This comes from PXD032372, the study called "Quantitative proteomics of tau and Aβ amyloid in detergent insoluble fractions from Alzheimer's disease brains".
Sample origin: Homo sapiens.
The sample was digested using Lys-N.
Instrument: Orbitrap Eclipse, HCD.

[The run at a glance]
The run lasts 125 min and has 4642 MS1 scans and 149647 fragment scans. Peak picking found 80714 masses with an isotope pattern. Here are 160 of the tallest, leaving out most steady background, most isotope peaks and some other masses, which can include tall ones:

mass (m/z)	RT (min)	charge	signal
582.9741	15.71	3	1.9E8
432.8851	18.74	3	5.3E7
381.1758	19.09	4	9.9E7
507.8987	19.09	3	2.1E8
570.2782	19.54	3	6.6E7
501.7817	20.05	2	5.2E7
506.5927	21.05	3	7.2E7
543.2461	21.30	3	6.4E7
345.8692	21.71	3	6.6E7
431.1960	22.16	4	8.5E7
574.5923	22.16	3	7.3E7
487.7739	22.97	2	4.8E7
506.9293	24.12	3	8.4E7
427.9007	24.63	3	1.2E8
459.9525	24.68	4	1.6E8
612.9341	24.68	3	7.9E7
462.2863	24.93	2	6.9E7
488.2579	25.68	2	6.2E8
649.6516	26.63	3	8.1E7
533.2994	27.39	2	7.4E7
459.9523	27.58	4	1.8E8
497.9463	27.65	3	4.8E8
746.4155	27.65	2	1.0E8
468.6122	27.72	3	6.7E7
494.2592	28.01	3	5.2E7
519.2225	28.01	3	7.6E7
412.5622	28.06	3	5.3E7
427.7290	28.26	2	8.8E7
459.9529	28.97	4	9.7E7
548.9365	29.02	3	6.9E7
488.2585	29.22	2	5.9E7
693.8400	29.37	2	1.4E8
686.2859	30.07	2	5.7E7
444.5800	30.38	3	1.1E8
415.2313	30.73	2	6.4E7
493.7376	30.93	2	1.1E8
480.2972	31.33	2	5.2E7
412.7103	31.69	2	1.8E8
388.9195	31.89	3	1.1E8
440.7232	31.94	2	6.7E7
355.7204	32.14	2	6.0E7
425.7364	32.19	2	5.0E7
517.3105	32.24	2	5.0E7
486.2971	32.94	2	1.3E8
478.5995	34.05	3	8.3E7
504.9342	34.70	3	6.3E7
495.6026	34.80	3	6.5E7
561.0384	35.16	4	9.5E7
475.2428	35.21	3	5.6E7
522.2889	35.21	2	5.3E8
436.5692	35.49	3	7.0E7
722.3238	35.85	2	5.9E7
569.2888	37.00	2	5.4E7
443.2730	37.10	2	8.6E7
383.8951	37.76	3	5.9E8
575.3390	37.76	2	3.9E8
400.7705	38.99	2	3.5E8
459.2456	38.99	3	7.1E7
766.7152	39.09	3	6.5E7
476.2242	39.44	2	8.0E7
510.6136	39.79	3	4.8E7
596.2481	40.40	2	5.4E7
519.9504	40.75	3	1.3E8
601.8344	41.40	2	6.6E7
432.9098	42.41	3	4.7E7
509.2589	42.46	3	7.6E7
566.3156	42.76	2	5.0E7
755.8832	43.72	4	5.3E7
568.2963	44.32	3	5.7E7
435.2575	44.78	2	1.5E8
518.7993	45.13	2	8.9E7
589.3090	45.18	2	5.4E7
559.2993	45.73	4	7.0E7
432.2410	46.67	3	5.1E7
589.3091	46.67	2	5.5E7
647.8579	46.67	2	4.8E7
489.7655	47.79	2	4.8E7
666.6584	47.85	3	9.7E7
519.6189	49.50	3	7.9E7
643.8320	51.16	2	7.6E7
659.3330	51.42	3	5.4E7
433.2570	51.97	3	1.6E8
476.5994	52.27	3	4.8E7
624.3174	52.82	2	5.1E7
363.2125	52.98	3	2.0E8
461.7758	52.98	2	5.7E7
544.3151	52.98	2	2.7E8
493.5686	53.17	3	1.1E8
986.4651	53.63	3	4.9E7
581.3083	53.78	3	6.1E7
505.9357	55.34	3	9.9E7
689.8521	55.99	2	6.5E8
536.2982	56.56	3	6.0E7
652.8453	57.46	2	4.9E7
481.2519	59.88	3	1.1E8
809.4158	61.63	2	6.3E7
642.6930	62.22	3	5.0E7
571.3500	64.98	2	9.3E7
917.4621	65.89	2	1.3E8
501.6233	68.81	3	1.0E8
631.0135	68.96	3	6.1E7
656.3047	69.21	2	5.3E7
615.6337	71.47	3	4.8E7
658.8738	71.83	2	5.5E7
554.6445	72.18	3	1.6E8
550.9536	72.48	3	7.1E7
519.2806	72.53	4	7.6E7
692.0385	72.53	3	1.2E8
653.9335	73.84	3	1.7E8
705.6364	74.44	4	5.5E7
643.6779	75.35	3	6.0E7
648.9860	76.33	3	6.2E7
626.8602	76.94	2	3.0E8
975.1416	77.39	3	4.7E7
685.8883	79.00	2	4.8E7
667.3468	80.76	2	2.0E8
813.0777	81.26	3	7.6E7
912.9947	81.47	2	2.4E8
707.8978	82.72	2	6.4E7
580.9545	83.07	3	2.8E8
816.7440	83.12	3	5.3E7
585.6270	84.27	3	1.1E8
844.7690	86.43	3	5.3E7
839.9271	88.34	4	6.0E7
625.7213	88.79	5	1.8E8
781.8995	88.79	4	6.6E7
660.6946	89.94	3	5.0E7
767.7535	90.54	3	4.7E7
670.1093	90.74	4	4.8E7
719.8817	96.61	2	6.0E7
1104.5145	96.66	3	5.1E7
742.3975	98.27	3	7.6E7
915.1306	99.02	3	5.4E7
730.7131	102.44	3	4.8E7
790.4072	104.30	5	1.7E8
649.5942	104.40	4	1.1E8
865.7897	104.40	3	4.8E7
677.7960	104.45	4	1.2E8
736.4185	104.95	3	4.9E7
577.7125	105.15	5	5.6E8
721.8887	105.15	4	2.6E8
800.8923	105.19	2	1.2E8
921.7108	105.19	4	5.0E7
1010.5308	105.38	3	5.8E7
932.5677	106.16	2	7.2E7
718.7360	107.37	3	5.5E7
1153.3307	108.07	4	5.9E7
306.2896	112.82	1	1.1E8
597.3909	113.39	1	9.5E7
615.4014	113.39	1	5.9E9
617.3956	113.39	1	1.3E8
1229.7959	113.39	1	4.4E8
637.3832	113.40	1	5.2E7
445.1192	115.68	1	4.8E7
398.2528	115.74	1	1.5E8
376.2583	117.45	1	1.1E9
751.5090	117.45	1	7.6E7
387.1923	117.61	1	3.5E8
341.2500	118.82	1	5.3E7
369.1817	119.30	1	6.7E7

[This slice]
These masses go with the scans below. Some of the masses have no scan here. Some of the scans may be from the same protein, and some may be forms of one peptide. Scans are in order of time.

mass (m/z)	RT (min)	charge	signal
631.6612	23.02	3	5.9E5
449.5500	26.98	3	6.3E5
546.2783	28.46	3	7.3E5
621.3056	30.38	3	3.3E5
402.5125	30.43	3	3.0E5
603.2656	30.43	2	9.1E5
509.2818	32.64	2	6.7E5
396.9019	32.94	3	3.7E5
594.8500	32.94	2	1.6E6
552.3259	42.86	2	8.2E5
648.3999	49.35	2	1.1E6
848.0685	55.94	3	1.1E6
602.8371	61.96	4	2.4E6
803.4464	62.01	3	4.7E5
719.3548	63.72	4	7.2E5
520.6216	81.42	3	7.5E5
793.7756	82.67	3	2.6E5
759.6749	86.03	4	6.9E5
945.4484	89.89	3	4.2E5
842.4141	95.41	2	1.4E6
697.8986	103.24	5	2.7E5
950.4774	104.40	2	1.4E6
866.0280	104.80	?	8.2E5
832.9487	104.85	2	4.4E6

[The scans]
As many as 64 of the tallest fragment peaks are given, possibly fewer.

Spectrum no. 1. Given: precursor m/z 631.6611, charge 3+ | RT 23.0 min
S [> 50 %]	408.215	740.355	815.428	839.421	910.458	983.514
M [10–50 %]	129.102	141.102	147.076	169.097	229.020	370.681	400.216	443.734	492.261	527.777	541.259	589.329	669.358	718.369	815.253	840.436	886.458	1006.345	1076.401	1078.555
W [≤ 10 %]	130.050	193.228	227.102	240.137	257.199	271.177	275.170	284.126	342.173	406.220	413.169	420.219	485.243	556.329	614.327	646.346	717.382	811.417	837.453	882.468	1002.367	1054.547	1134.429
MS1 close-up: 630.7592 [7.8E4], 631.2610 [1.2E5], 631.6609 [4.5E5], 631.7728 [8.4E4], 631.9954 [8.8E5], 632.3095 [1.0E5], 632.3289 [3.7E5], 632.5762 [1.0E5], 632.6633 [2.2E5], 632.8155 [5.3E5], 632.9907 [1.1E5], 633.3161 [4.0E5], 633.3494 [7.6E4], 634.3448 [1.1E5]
Candidate sequences:
1. KAEAGPEGVAPAPEGEKKQ (0.99)
Fragment assignments: y1-NH3 130.050, internal AP-CO 141.102, y1 147.076, internal AP 169.097, internal PE 227.102, y2 275.170, b7++ 342.173, b8++ 370.681, b4 400.216, y7++ 408.215, b9++ 420.219, y8++ 443.734, y9++ 492.261, y10++ 527.777, internal PEGEK 541.259, y5 589.329, internal PEGEKK 669.358, y6 718.369, b8 740.355, y7 815.428, b9 839.421, a10 882.468, y8 886.458, b10 910.458, y9 983.514, y10 1054.547, b12 1078.555

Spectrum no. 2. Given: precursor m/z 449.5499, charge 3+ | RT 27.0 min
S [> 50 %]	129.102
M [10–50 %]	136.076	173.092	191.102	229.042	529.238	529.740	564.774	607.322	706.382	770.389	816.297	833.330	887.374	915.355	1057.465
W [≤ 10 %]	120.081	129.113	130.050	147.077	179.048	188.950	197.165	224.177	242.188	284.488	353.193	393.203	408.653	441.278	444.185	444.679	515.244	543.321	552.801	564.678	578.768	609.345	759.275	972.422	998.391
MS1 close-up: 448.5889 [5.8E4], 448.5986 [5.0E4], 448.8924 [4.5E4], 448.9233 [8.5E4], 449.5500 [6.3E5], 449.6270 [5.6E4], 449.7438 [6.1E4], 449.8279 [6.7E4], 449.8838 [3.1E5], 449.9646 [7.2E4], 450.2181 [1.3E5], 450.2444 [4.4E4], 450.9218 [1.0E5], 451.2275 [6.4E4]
Candidate sequences:
1. KLPC[Carbamidomethyl]RDDDGVTA (0.90)
Fragment assignments: imm R 129.113, y2-H2O 173.092, y2 191.102, b2-H2O 224.177, b2 242.188, b9++ 529.238, b9++ isotope 529.740, b10++ 578.768, b6 770.389, b9 1057.465

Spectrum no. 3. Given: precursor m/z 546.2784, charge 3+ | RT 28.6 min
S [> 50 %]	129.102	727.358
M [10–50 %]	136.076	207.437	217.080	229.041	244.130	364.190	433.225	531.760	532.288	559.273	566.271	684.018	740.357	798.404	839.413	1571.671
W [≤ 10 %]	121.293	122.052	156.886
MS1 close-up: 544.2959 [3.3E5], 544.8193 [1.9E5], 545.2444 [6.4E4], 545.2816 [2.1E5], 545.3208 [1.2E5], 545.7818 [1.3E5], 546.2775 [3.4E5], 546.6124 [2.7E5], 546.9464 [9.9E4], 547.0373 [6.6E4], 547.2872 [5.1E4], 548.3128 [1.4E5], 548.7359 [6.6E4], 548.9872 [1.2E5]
Compared with scan 1, the neutral mass is about 256.15 Da lighter. Shared peaks include scan 1's b8 and b9. Shifted by that mass, divided by the ion's charge: scan 1's y7 to 559.273 (y5 here), y9 to 727.358 (y7 here), y9++ to 364.190 (y7++ here), y10 to 798.404 (y8 here).
Candidate sequences:
1. KAEAGPEGVAPAPEGEK (0.90)
Fragment assignments: y1-H2O 129.102, y7++ 364.190, y5 559.273, y7 727.358, b8 740.357, y8 798.404, b9 839.413

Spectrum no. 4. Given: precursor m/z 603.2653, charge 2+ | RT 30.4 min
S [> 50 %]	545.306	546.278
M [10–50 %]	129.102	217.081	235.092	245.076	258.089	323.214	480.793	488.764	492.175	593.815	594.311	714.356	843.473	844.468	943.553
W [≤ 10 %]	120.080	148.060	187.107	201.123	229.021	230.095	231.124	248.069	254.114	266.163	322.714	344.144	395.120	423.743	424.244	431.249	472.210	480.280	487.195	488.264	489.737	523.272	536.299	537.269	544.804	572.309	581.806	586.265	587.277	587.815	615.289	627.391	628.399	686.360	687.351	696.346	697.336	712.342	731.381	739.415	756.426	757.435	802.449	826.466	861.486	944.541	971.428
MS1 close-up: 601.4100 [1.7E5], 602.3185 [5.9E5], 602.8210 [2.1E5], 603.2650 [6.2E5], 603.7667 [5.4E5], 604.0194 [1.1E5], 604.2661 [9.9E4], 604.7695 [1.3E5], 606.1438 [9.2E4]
Candidate sequences:
1. KHDSFVPC[Carbamidomethyl]SE (0.99)
Fragment assignments: imm F 120.080, y1 148.060, y2-H2O 217.081, y2 235.092, b2 266.163, y3 395.120, y4 492.175, b5 615.289, a6 686.360, b6-H2O 696.346, b6-NH3 697.336, b6 714.356, b8 971.428

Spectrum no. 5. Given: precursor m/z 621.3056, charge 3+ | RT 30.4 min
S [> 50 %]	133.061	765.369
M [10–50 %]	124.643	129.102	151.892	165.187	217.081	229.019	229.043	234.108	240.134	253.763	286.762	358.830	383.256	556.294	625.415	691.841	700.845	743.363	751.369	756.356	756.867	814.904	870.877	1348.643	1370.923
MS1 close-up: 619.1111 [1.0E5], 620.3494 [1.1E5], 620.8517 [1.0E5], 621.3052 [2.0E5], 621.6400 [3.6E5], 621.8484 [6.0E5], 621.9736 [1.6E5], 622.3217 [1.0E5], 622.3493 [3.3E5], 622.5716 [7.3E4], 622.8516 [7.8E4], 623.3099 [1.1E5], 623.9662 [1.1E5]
Candidate sequences:
1. KLEESHNRFSATEVTN (0.90)
Fragment assignments: y1 133.061, y2-NH3 217.081, y2 234.108, b12-H2O++ 691.841, b12++ 700.845, b13-H2O++ 756.356, b13-NH3++ 756.867, b13++ 765.369, b14++ 814.904

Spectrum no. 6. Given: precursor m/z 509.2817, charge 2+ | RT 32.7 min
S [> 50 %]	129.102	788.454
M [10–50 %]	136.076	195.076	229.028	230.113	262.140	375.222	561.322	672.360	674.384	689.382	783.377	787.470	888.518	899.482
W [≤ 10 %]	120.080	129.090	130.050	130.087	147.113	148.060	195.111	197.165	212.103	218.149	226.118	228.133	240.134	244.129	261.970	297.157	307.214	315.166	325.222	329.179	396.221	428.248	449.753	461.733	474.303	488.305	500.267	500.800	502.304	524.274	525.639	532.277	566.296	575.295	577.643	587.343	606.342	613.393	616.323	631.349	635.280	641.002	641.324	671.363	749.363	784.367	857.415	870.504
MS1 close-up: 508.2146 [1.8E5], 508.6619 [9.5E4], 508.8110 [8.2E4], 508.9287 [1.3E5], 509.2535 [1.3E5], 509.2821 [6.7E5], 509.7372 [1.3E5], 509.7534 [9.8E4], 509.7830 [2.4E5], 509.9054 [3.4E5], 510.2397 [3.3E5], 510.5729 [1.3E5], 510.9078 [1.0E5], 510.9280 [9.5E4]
Candidate sequences:
1. EKAVQSLDK (0.90)
Fragment assignments: y1-H2O 129.102, y1-NH3 130.087, y1 147.113, b2-H2O 240.134, y2-H2O 244.129, y2 262.140, b3 329.179, y3 375.222, b4 428.248, parent-H2O++ 500.267, y6-H2O 671.363, y6-NH3 672.360, y6 689.382, y8-H2O 870.504, y8 888.518

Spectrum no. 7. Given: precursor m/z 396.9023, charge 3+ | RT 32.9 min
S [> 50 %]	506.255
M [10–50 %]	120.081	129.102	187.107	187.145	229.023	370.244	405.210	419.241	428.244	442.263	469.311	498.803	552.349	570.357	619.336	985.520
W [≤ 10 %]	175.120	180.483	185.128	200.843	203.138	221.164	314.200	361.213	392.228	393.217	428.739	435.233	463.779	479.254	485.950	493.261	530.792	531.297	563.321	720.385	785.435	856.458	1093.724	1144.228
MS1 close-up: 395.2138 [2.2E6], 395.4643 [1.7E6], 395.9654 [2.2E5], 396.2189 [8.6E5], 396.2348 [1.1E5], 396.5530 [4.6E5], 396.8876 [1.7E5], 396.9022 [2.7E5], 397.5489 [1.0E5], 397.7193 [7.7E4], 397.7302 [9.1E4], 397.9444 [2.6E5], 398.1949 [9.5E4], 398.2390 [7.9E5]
Candidate sequences:
1. KQLVTITTRE (0.99)
Fragment assignments: b2-H2O++ 120.081, b3 370.244, y3 405.210, internal QLVT 442.263, b4 469.311, y4 506.255, b5-H2O 552.349, b5 570.357, y5 619.336, y6 720.385

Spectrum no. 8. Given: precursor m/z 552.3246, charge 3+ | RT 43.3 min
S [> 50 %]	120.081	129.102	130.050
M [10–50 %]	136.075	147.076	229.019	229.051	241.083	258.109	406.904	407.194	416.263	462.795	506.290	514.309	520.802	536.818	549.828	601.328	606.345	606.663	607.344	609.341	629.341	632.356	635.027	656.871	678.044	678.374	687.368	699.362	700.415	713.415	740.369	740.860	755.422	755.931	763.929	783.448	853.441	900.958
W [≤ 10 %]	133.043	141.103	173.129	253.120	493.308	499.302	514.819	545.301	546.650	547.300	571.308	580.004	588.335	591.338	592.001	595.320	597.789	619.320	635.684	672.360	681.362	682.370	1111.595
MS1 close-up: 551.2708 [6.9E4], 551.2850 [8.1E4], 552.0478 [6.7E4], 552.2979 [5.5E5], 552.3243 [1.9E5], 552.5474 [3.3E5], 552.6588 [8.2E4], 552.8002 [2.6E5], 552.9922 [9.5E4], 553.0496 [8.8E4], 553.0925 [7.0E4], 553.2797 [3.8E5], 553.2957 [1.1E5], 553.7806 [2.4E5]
Candidate sequences:
1. KTITVTPNRIDLRQ (0.99)
Fragment assignments: y1-NH3 130.050, y1 147.076, y3 416.263, y8++ 506.290, parent-NH3+++ 546.650, y10++ 606.345, y11++ 656.871, y12++ 713.415, y13-NH3++ 755.422, y13++ 763.929, y6-NH3 783.448

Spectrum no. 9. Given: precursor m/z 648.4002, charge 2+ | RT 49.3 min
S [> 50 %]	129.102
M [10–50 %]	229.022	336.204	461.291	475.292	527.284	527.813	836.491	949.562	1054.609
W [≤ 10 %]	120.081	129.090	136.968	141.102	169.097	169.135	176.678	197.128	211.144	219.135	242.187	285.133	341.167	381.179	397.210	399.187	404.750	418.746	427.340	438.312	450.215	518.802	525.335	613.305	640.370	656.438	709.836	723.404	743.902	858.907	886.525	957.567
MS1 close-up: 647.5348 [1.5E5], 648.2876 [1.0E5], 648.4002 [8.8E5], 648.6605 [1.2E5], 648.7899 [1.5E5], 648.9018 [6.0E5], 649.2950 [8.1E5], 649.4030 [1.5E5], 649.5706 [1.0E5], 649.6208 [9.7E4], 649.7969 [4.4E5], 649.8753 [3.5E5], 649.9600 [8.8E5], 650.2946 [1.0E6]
Candidate sequences: unknown

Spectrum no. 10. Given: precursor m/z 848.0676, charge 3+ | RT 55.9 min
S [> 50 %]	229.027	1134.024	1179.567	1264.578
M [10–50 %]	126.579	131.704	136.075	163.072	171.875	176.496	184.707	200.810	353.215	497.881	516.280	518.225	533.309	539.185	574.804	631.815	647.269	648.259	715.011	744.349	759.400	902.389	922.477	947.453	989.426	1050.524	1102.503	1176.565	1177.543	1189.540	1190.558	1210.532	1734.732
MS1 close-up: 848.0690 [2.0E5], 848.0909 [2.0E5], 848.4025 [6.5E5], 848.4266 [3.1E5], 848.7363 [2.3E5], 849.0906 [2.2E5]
Candidate sequences:
1. KLYQPEYQEVSTEEQREEISG (0.99)
Fragment assignments: imm Y 136.075, y2 163.072, b4-NH3 516.280, internal YQPE 518.225, b4 533.309, internal PEYQE 647.269, b6 759.400, b7 922.477, y8 947.453, b8 1050.524, b18++ 1134.024, y10 1177.543, b9 1179.567, b19++ 1190.558, y11 1264.578

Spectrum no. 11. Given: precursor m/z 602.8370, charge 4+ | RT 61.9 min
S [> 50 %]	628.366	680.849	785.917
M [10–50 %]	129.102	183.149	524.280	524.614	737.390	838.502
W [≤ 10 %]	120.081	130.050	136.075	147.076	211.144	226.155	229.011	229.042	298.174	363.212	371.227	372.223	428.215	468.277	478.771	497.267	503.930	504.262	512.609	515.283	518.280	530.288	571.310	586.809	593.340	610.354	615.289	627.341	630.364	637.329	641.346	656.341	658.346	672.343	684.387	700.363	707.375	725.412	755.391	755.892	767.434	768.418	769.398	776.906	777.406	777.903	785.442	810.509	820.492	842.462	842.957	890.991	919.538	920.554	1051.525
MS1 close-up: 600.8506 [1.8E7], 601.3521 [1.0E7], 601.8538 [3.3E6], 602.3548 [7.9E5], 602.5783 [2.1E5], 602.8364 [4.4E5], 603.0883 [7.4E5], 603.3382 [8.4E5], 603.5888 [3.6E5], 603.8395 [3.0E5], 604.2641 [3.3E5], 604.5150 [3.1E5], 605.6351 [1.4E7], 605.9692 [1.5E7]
Candidate sequences:
1. KELGSLPLPLSTSEQRQQRLQ (0.99)
Fragment assignments: y1-NH3 130.050, y1 147.076, internal LP-CO 183.149, internal LP 211.144, internal SLP 298.174, b7++ 363.212, b3 371.227, b9++ 468.277, y7++ 478.771, b5-H2O 497.267, b5 515.283, y13+++ 524.280, y13+++ isotope 524.614, y9++ 586.809, b6-H2O 610.354, b6 628.366, y10++ 637.329, y11++ 680.849, b7 725.412, y12++ 737.390, y13-H2O++ 776.906, y13-NH3++ 777.406, y13-NH3++ isotope 777.903, y13++ 785.917, a8 810.509, b8-H2O 820.492, b8 838.502, y14++ 842.462, y14++ isotope 842.957, y15++ 890.991

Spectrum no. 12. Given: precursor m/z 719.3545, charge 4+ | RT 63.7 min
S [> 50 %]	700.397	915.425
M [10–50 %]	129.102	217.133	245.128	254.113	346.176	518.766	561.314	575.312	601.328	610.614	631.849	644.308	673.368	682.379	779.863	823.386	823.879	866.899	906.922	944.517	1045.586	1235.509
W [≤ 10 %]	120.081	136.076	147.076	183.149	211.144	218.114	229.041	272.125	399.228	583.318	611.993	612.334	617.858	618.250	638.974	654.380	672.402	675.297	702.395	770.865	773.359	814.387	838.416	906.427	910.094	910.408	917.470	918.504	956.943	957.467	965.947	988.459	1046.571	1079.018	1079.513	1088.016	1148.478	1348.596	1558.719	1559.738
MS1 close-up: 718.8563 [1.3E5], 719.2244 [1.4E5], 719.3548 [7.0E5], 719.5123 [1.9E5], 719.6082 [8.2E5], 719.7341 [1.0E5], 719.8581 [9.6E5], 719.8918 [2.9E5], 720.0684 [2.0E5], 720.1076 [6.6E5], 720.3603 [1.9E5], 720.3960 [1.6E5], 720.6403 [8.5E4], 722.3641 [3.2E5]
Candidate sequences:
1. KGVSASAVPFTPSSPLLSC[Carbamidomethyl]SQEGSRHTS (0.99)
Fragment assignments: imm F 120.081, internal PL-CO 183.149, internal PL 211.144, internal PF-CO 217.133, internal PF 245.128, internal PSS-H2O 254.113, internal PSS 272.125, internal PFT 346.176, b9++ 399.228, b7-H2O 583.318, b7 601.328, y17+++ 610.614, y11++ 618.250, y6 644.308, a8 672.402, b8-H2O 682.379, b8 700.397, y14-H2O++ 770.865, y7 773.359, y14++ 779.863, y15-H2O++ 814.387, y15++ 823.386, y16++ 866.899, y17-H2O++ 906.427, y17-NH3++ 906.922, y17++ 915.425, b10 944.517, y18-H2O++ 956.943, y18++ 965.947, y9 988.459, b11 1045.586, y20-H2O++ 1079.018, y20-NH3++ 1079.513, y20++ 1088.016, y10 1148.478, y11 1235.509, y12 1348.596, y14 1558.719

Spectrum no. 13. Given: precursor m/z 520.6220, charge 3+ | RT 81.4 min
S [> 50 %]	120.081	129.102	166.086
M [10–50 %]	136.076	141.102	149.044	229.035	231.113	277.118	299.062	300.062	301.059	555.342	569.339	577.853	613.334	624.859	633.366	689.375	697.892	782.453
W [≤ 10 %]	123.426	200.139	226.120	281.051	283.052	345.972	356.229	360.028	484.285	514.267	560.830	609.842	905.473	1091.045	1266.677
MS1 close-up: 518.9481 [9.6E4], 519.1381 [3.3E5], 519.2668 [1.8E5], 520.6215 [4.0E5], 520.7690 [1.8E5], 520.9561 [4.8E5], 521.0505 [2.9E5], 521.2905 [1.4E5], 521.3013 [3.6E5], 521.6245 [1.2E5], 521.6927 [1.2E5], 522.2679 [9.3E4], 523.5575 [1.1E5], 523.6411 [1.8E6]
Candidate sequences:
1. KNIQELLRAAQEF (0.99)
Fragment assignments: imm F 120.081, y1 166.086, b2-NH3 226.120, y2-H2O 277.118, b3 356.229, b4 484.285, b10-NH3++ 560.830, b10++ 569.339, b5 613.334, b11-NH3++ 624.859, b11++ 633.366, b12-NH3++ 689.375, b12++ 697.892

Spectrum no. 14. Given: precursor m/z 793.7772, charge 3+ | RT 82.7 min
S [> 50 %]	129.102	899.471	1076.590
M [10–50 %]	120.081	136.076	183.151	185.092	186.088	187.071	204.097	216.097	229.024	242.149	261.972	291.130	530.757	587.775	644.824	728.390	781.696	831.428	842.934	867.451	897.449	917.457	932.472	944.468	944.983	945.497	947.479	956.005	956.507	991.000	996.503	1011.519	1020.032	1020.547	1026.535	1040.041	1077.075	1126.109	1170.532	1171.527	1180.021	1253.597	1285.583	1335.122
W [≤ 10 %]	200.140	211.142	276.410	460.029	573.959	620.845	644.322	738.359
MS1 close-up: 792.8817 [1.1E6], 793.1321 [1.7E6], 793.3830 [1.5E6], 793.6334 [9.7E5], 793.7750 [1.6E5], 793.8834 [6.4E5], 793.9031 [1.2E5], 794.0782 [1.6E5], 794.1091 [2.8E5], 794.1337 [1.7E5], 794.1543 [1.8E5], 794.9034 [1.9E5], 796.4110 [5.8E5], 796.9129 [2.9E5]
Candidate sequences:
1. KVLQLINDNTATALSYGVFRR (0.90)
Fragment assignments: imm F 120.081, imm Y 136.076, b2-NH3 211.142, y11++ 620.845, y13++ 728.390, y15++ 842.934, y7-NH3 867.451, y16++ 899.471, y17-NH3++ 947.479, y17++ 956.005, y17++ isotope 956.507, y18-NH3++ 1011.519, y18++ 1020.032, y19++ 1076.590, y20++ 1126.109

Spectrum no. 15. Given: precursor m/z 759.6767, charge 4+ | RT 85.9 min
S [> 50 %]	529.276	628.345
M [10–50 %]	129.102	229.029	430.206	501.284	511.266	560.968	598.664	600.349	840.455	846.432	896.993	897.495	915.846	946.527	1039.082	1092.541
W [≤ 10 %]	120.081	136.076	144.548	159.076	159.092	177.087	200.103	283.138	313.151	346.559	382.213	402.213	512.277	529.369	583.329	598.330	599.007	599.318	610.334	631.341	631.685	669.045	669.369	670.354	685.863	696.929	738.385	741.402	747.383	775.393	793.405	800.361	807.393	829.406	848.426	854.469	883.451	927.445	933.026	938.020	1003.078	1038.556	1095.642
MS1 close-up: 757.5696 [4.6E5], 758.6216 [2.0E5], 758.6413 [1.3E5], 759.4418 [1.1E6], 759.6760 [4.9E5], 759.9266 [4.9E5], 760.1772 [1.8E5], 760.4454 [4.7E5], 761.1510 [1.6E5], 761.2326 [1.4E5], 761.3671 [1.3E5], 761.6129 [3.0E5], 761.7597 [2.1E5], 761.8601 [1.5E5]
Candidate sequences:
1. KNWVKELQRQASPNIVIALAGNKADLAS selected as M+1 (0.90)
Fragment assignments: y2-H2O 159.076, imm W 159.092, y2 177.087, b4-NH3 511.266, b9-NH3++ 583.329, b15+++ 598.330, b15+++ isotope 598.664, b17+++ 669.045, y8 775.393, y9-NH3 829.406, b14++ 840.455, y9 846.432, y18-NH3++ 854.469, b15++ 896.993, b15++ isotope 897.495, b25+++ 915.846, b16-NH3++ 938.020, b16++ 946.527, b17++ 1003.078

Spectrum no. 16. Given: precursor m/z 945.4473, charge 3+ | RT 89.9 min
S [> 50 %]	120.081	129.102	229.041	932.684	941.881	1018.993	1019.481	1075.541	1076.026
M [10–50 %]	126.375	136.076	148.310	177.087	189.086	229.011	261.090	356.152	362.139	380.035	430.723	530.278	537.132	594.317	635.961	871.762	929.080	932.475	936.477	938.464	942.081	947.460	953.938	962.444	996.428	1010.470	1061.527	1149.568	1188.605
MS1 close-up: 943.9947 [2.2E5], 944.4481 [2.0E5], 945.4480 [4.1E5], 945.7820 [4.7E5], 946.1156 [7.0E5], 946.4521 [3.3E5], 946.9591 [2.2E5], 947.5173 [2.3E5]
Candidate sequences:
1. KRAVEFQEAQAYADDNSLLFMETSA (0.90)
Fragment assignments: imm F 120.081, imm Y 136.076, y2 177.087, internal MET 362.139, b9++ 530.278, b10++ 594.317, b17-NH3++ 953.938, b17++ 962.444, b18-NH3++ 1010.470, b18++ 1018.993, b19++ 1075.541

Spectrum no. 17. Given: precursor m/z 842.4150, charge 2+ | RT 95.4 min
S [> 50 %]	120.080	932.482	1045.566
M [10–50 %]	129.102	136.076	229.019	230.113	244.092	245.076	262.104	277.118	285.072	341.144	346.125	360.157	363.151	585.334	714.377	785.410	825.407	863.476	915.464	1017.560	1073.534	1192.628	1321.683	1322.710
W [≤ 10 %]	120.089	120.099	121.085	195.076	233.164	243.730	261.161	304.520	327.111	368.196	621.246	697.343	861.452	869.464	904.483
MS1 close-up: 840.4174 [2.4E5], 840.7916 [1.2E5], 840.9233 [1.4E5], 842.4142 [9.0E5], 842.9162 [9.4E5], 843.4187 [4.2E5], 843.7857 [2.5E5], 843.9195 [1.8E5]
Candidate sequences:
1. KAANSLEAFIFETQD (0.99)
Fragment assignments: imm F 120.080, imm F isotope 121.085, internal TQ 230.113, internal FI-CO 233.164, y2-H2O 244.092, y2-NH3 245.076, internal FI 261.161, y2 262.104, internal FE 277.118, y3-NH3 346.125, y3 363.151, b4-NH3 368.196, b6 585.334, y5-H2O 621.246, b7-NH3 697.343, b7 714.377, b8 785.410, a9 904.483, b9-NH3 915.464, b9 932.482, b10 1045.566, b11 1192.628, b12 1321.683

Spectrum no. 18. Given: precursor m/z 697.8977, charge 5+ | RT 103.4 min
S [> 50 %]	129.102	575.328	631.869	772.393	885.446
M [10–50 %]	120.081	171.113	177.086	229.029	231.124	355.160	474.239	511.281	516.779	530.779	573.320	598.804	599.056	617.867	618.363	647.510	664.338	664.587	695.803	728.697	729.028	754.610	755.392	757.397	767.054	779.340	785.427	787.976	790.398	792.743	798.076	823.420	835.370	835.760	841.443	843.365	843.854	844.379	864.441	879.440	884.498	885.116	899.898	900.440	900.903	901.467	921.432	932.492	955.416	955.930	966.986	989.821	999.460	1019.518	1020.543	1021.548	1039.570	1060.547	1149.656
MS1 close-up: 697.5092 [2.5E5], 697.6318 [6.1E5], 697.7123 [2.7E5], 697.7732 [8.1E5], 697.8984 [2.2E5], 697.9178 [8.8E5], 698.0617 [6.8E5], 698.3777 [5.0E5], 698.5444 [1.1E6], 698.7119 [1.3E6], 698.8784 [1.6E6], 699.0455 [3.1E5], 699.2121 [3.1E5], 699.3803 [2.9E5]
Candidate sequences: unknown

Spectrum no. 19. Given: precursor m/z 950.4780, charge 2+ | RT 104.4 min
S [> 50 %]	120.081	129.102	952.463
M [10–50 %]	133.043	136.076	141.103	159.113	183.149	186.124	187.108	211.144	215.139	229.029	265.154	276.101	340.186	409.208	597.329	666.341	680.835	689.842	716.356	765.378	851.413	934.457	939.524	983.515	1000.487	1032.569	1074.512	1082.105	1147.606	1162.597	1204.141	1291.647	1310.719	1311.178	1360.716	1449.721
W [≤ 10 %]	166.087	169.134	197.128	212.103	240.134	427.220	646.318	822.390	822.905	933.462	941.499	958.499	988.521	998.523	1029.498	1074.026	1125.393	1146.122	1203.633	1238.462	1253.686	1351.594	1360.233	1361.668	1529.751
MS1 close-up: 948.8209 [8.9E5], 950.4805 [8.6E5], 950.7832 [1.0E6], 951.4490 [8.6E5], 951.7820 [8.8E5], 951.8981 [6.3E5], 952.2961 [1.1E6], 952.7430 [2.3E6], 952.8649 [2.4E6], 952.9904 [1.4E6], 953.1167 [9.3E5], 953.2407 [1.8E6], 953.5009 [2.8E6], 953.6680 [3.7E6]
Candidate sequences:
1. KTYTDELTPIESAVSVF (0.98)
Fragment assignments: imm F 120.081, imm Y 136.076, y1 166.087, y2 265.154, internal PIE 340.186, internal PIES 427.220, internal PIESAV 597.329, b11++ 646.318, b12-H2O++ 680.835, b12++ 689.842, b13-H2O++ 716.356, b7 851.413, b8-H2O 934.457, b8 952.463, b10 1162.597, b11 1291.647, b12-NH3 1361.668, b13 1449.721

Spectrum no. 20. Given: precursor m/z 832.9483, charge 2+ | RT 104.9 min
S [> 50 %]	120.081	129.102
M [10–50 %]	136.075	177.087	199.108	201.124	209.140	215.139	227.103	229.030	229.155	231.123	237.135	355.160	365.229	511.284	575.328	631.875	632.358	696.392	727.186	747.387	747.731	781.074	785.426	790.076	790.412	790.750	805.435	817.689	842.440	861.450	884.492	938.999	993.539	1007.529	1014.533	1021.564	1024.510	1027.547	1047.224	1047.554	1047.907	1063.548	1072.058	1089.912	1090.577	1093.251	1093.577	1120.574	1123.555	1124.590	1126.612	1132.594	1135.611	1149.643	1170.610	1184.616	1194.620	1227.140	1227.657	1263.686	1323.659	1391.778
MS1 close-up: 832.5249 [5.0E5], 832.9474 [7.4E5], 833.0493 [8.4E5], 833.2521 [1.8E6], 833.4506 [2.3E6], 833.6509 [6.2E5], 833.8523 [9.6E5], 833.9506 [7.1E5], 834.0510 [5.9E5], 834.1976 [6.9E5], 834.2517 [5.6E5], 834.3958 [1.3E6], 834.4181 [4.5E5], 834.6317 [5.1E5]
Candidate sequences:
1. KQLSAFGEYVAEILP (0.90)
Fragment assignments: imm F 120.081, imm Y 136.075, y2 229.155, b5-NH3 511.284, b8 861.450, b9 1024.510, b11 1194.620, b12 1323.659

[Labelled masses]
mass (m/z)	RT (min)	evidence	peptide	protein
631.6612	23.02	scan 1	KAEAGPEGVAPAPEGEKKQ	HYOU1
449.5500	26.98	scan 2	KLPC[Carbamidomethyl]RDDDGVTA	GIT1
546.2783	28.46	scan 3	KAEAGPEGVAPAPEGEK	HYOU1
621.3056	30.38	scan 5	KLEESHNRFSATEVTN	CCAR2
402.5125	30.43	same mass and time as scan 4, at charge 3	KHDSFVPC[Carbamidomethyl]SE	GIT1
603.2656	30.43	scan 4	KHDSFVPC[Carbamidomethyl]SE	GIT1
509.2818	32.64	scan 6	EKAVQSLDK	-
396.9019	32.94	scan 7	KQLVTITTRE	GIT1
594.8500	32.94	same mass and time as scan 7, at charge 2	KQLVTITTRE	GIT1
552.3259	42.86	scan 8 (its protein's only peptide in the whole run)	KTITVTPNRIDLRQ	ITGA6 (rests on one peptide)
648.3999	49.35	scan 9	unknown	-
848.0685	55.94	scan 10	KLYQPEYQEVSTEEQREEISG	HYOU1
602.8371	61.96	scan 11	KELGSLPLPLSTSEQRQQRLQ	STX12
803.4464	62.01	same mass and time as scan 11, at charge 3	KELGSLPLPLSTSEQRQQRLQ	STX12
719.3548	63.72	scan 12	KGVSASAVPFTPSSPLLSC[Carbamidomethyl]SQEGSRHTS	GIT1
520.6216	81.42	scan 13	KNIQELLRAAQEF	GIT1
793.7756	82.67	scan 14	KVLQLINDNTATALSYGVFRR	HYOU1
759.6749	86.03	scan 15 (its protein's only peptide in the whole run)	KNWVKELQRQASPNIVIALAGNKADLAS selected as M+1	RAB5C (rests on one peptide)
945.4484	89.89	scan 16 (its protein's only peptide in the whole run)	KRAVEFQEAQAYADDNSLLFMETSA	RAB5C (rests on one peptide)
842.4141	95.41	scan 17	KAANSLEAFIFETQD	HYOU1
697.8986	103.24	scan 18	unknown	-
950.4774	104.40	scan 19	KTYTDELTPIESAVSVF	NDUFS3
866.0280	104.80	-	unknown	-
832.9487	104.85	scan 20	KQLSAFGEYVAEILP	NDUFS3

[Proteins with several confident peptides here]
- Scans 1, 3, 10, 14 and 17: 5 peptides of Hypoxia up-regulated protein 1 (HYOU1, Q9Y4L1). These scans cover residues 198-218, 669-687 and 738-773 of its 999 residues.
- Scans 2, 4, 7, 12 and 13: 5 peptides of ARF GTPase-activating protein GIT1 (GIT1, Q9Y2X7). These scans cover residues 119-130, 558-585, 654-676 and 749-758 of its 761 residues.
- Scans 15 and 16: 2 peptides of Ras-related protein Rab-5C (RAB5C, P51148). These scans cover residues 113-165 of its 216 residues.
- Scans 19 and 20: 2 peptides of NADH dehydrogenase [ubiquinone] iron-sulfur protein 3, mitochondrial (NDUFS3, O75489). These scans cover residues 56-70 and 144-160 of its 264 residues.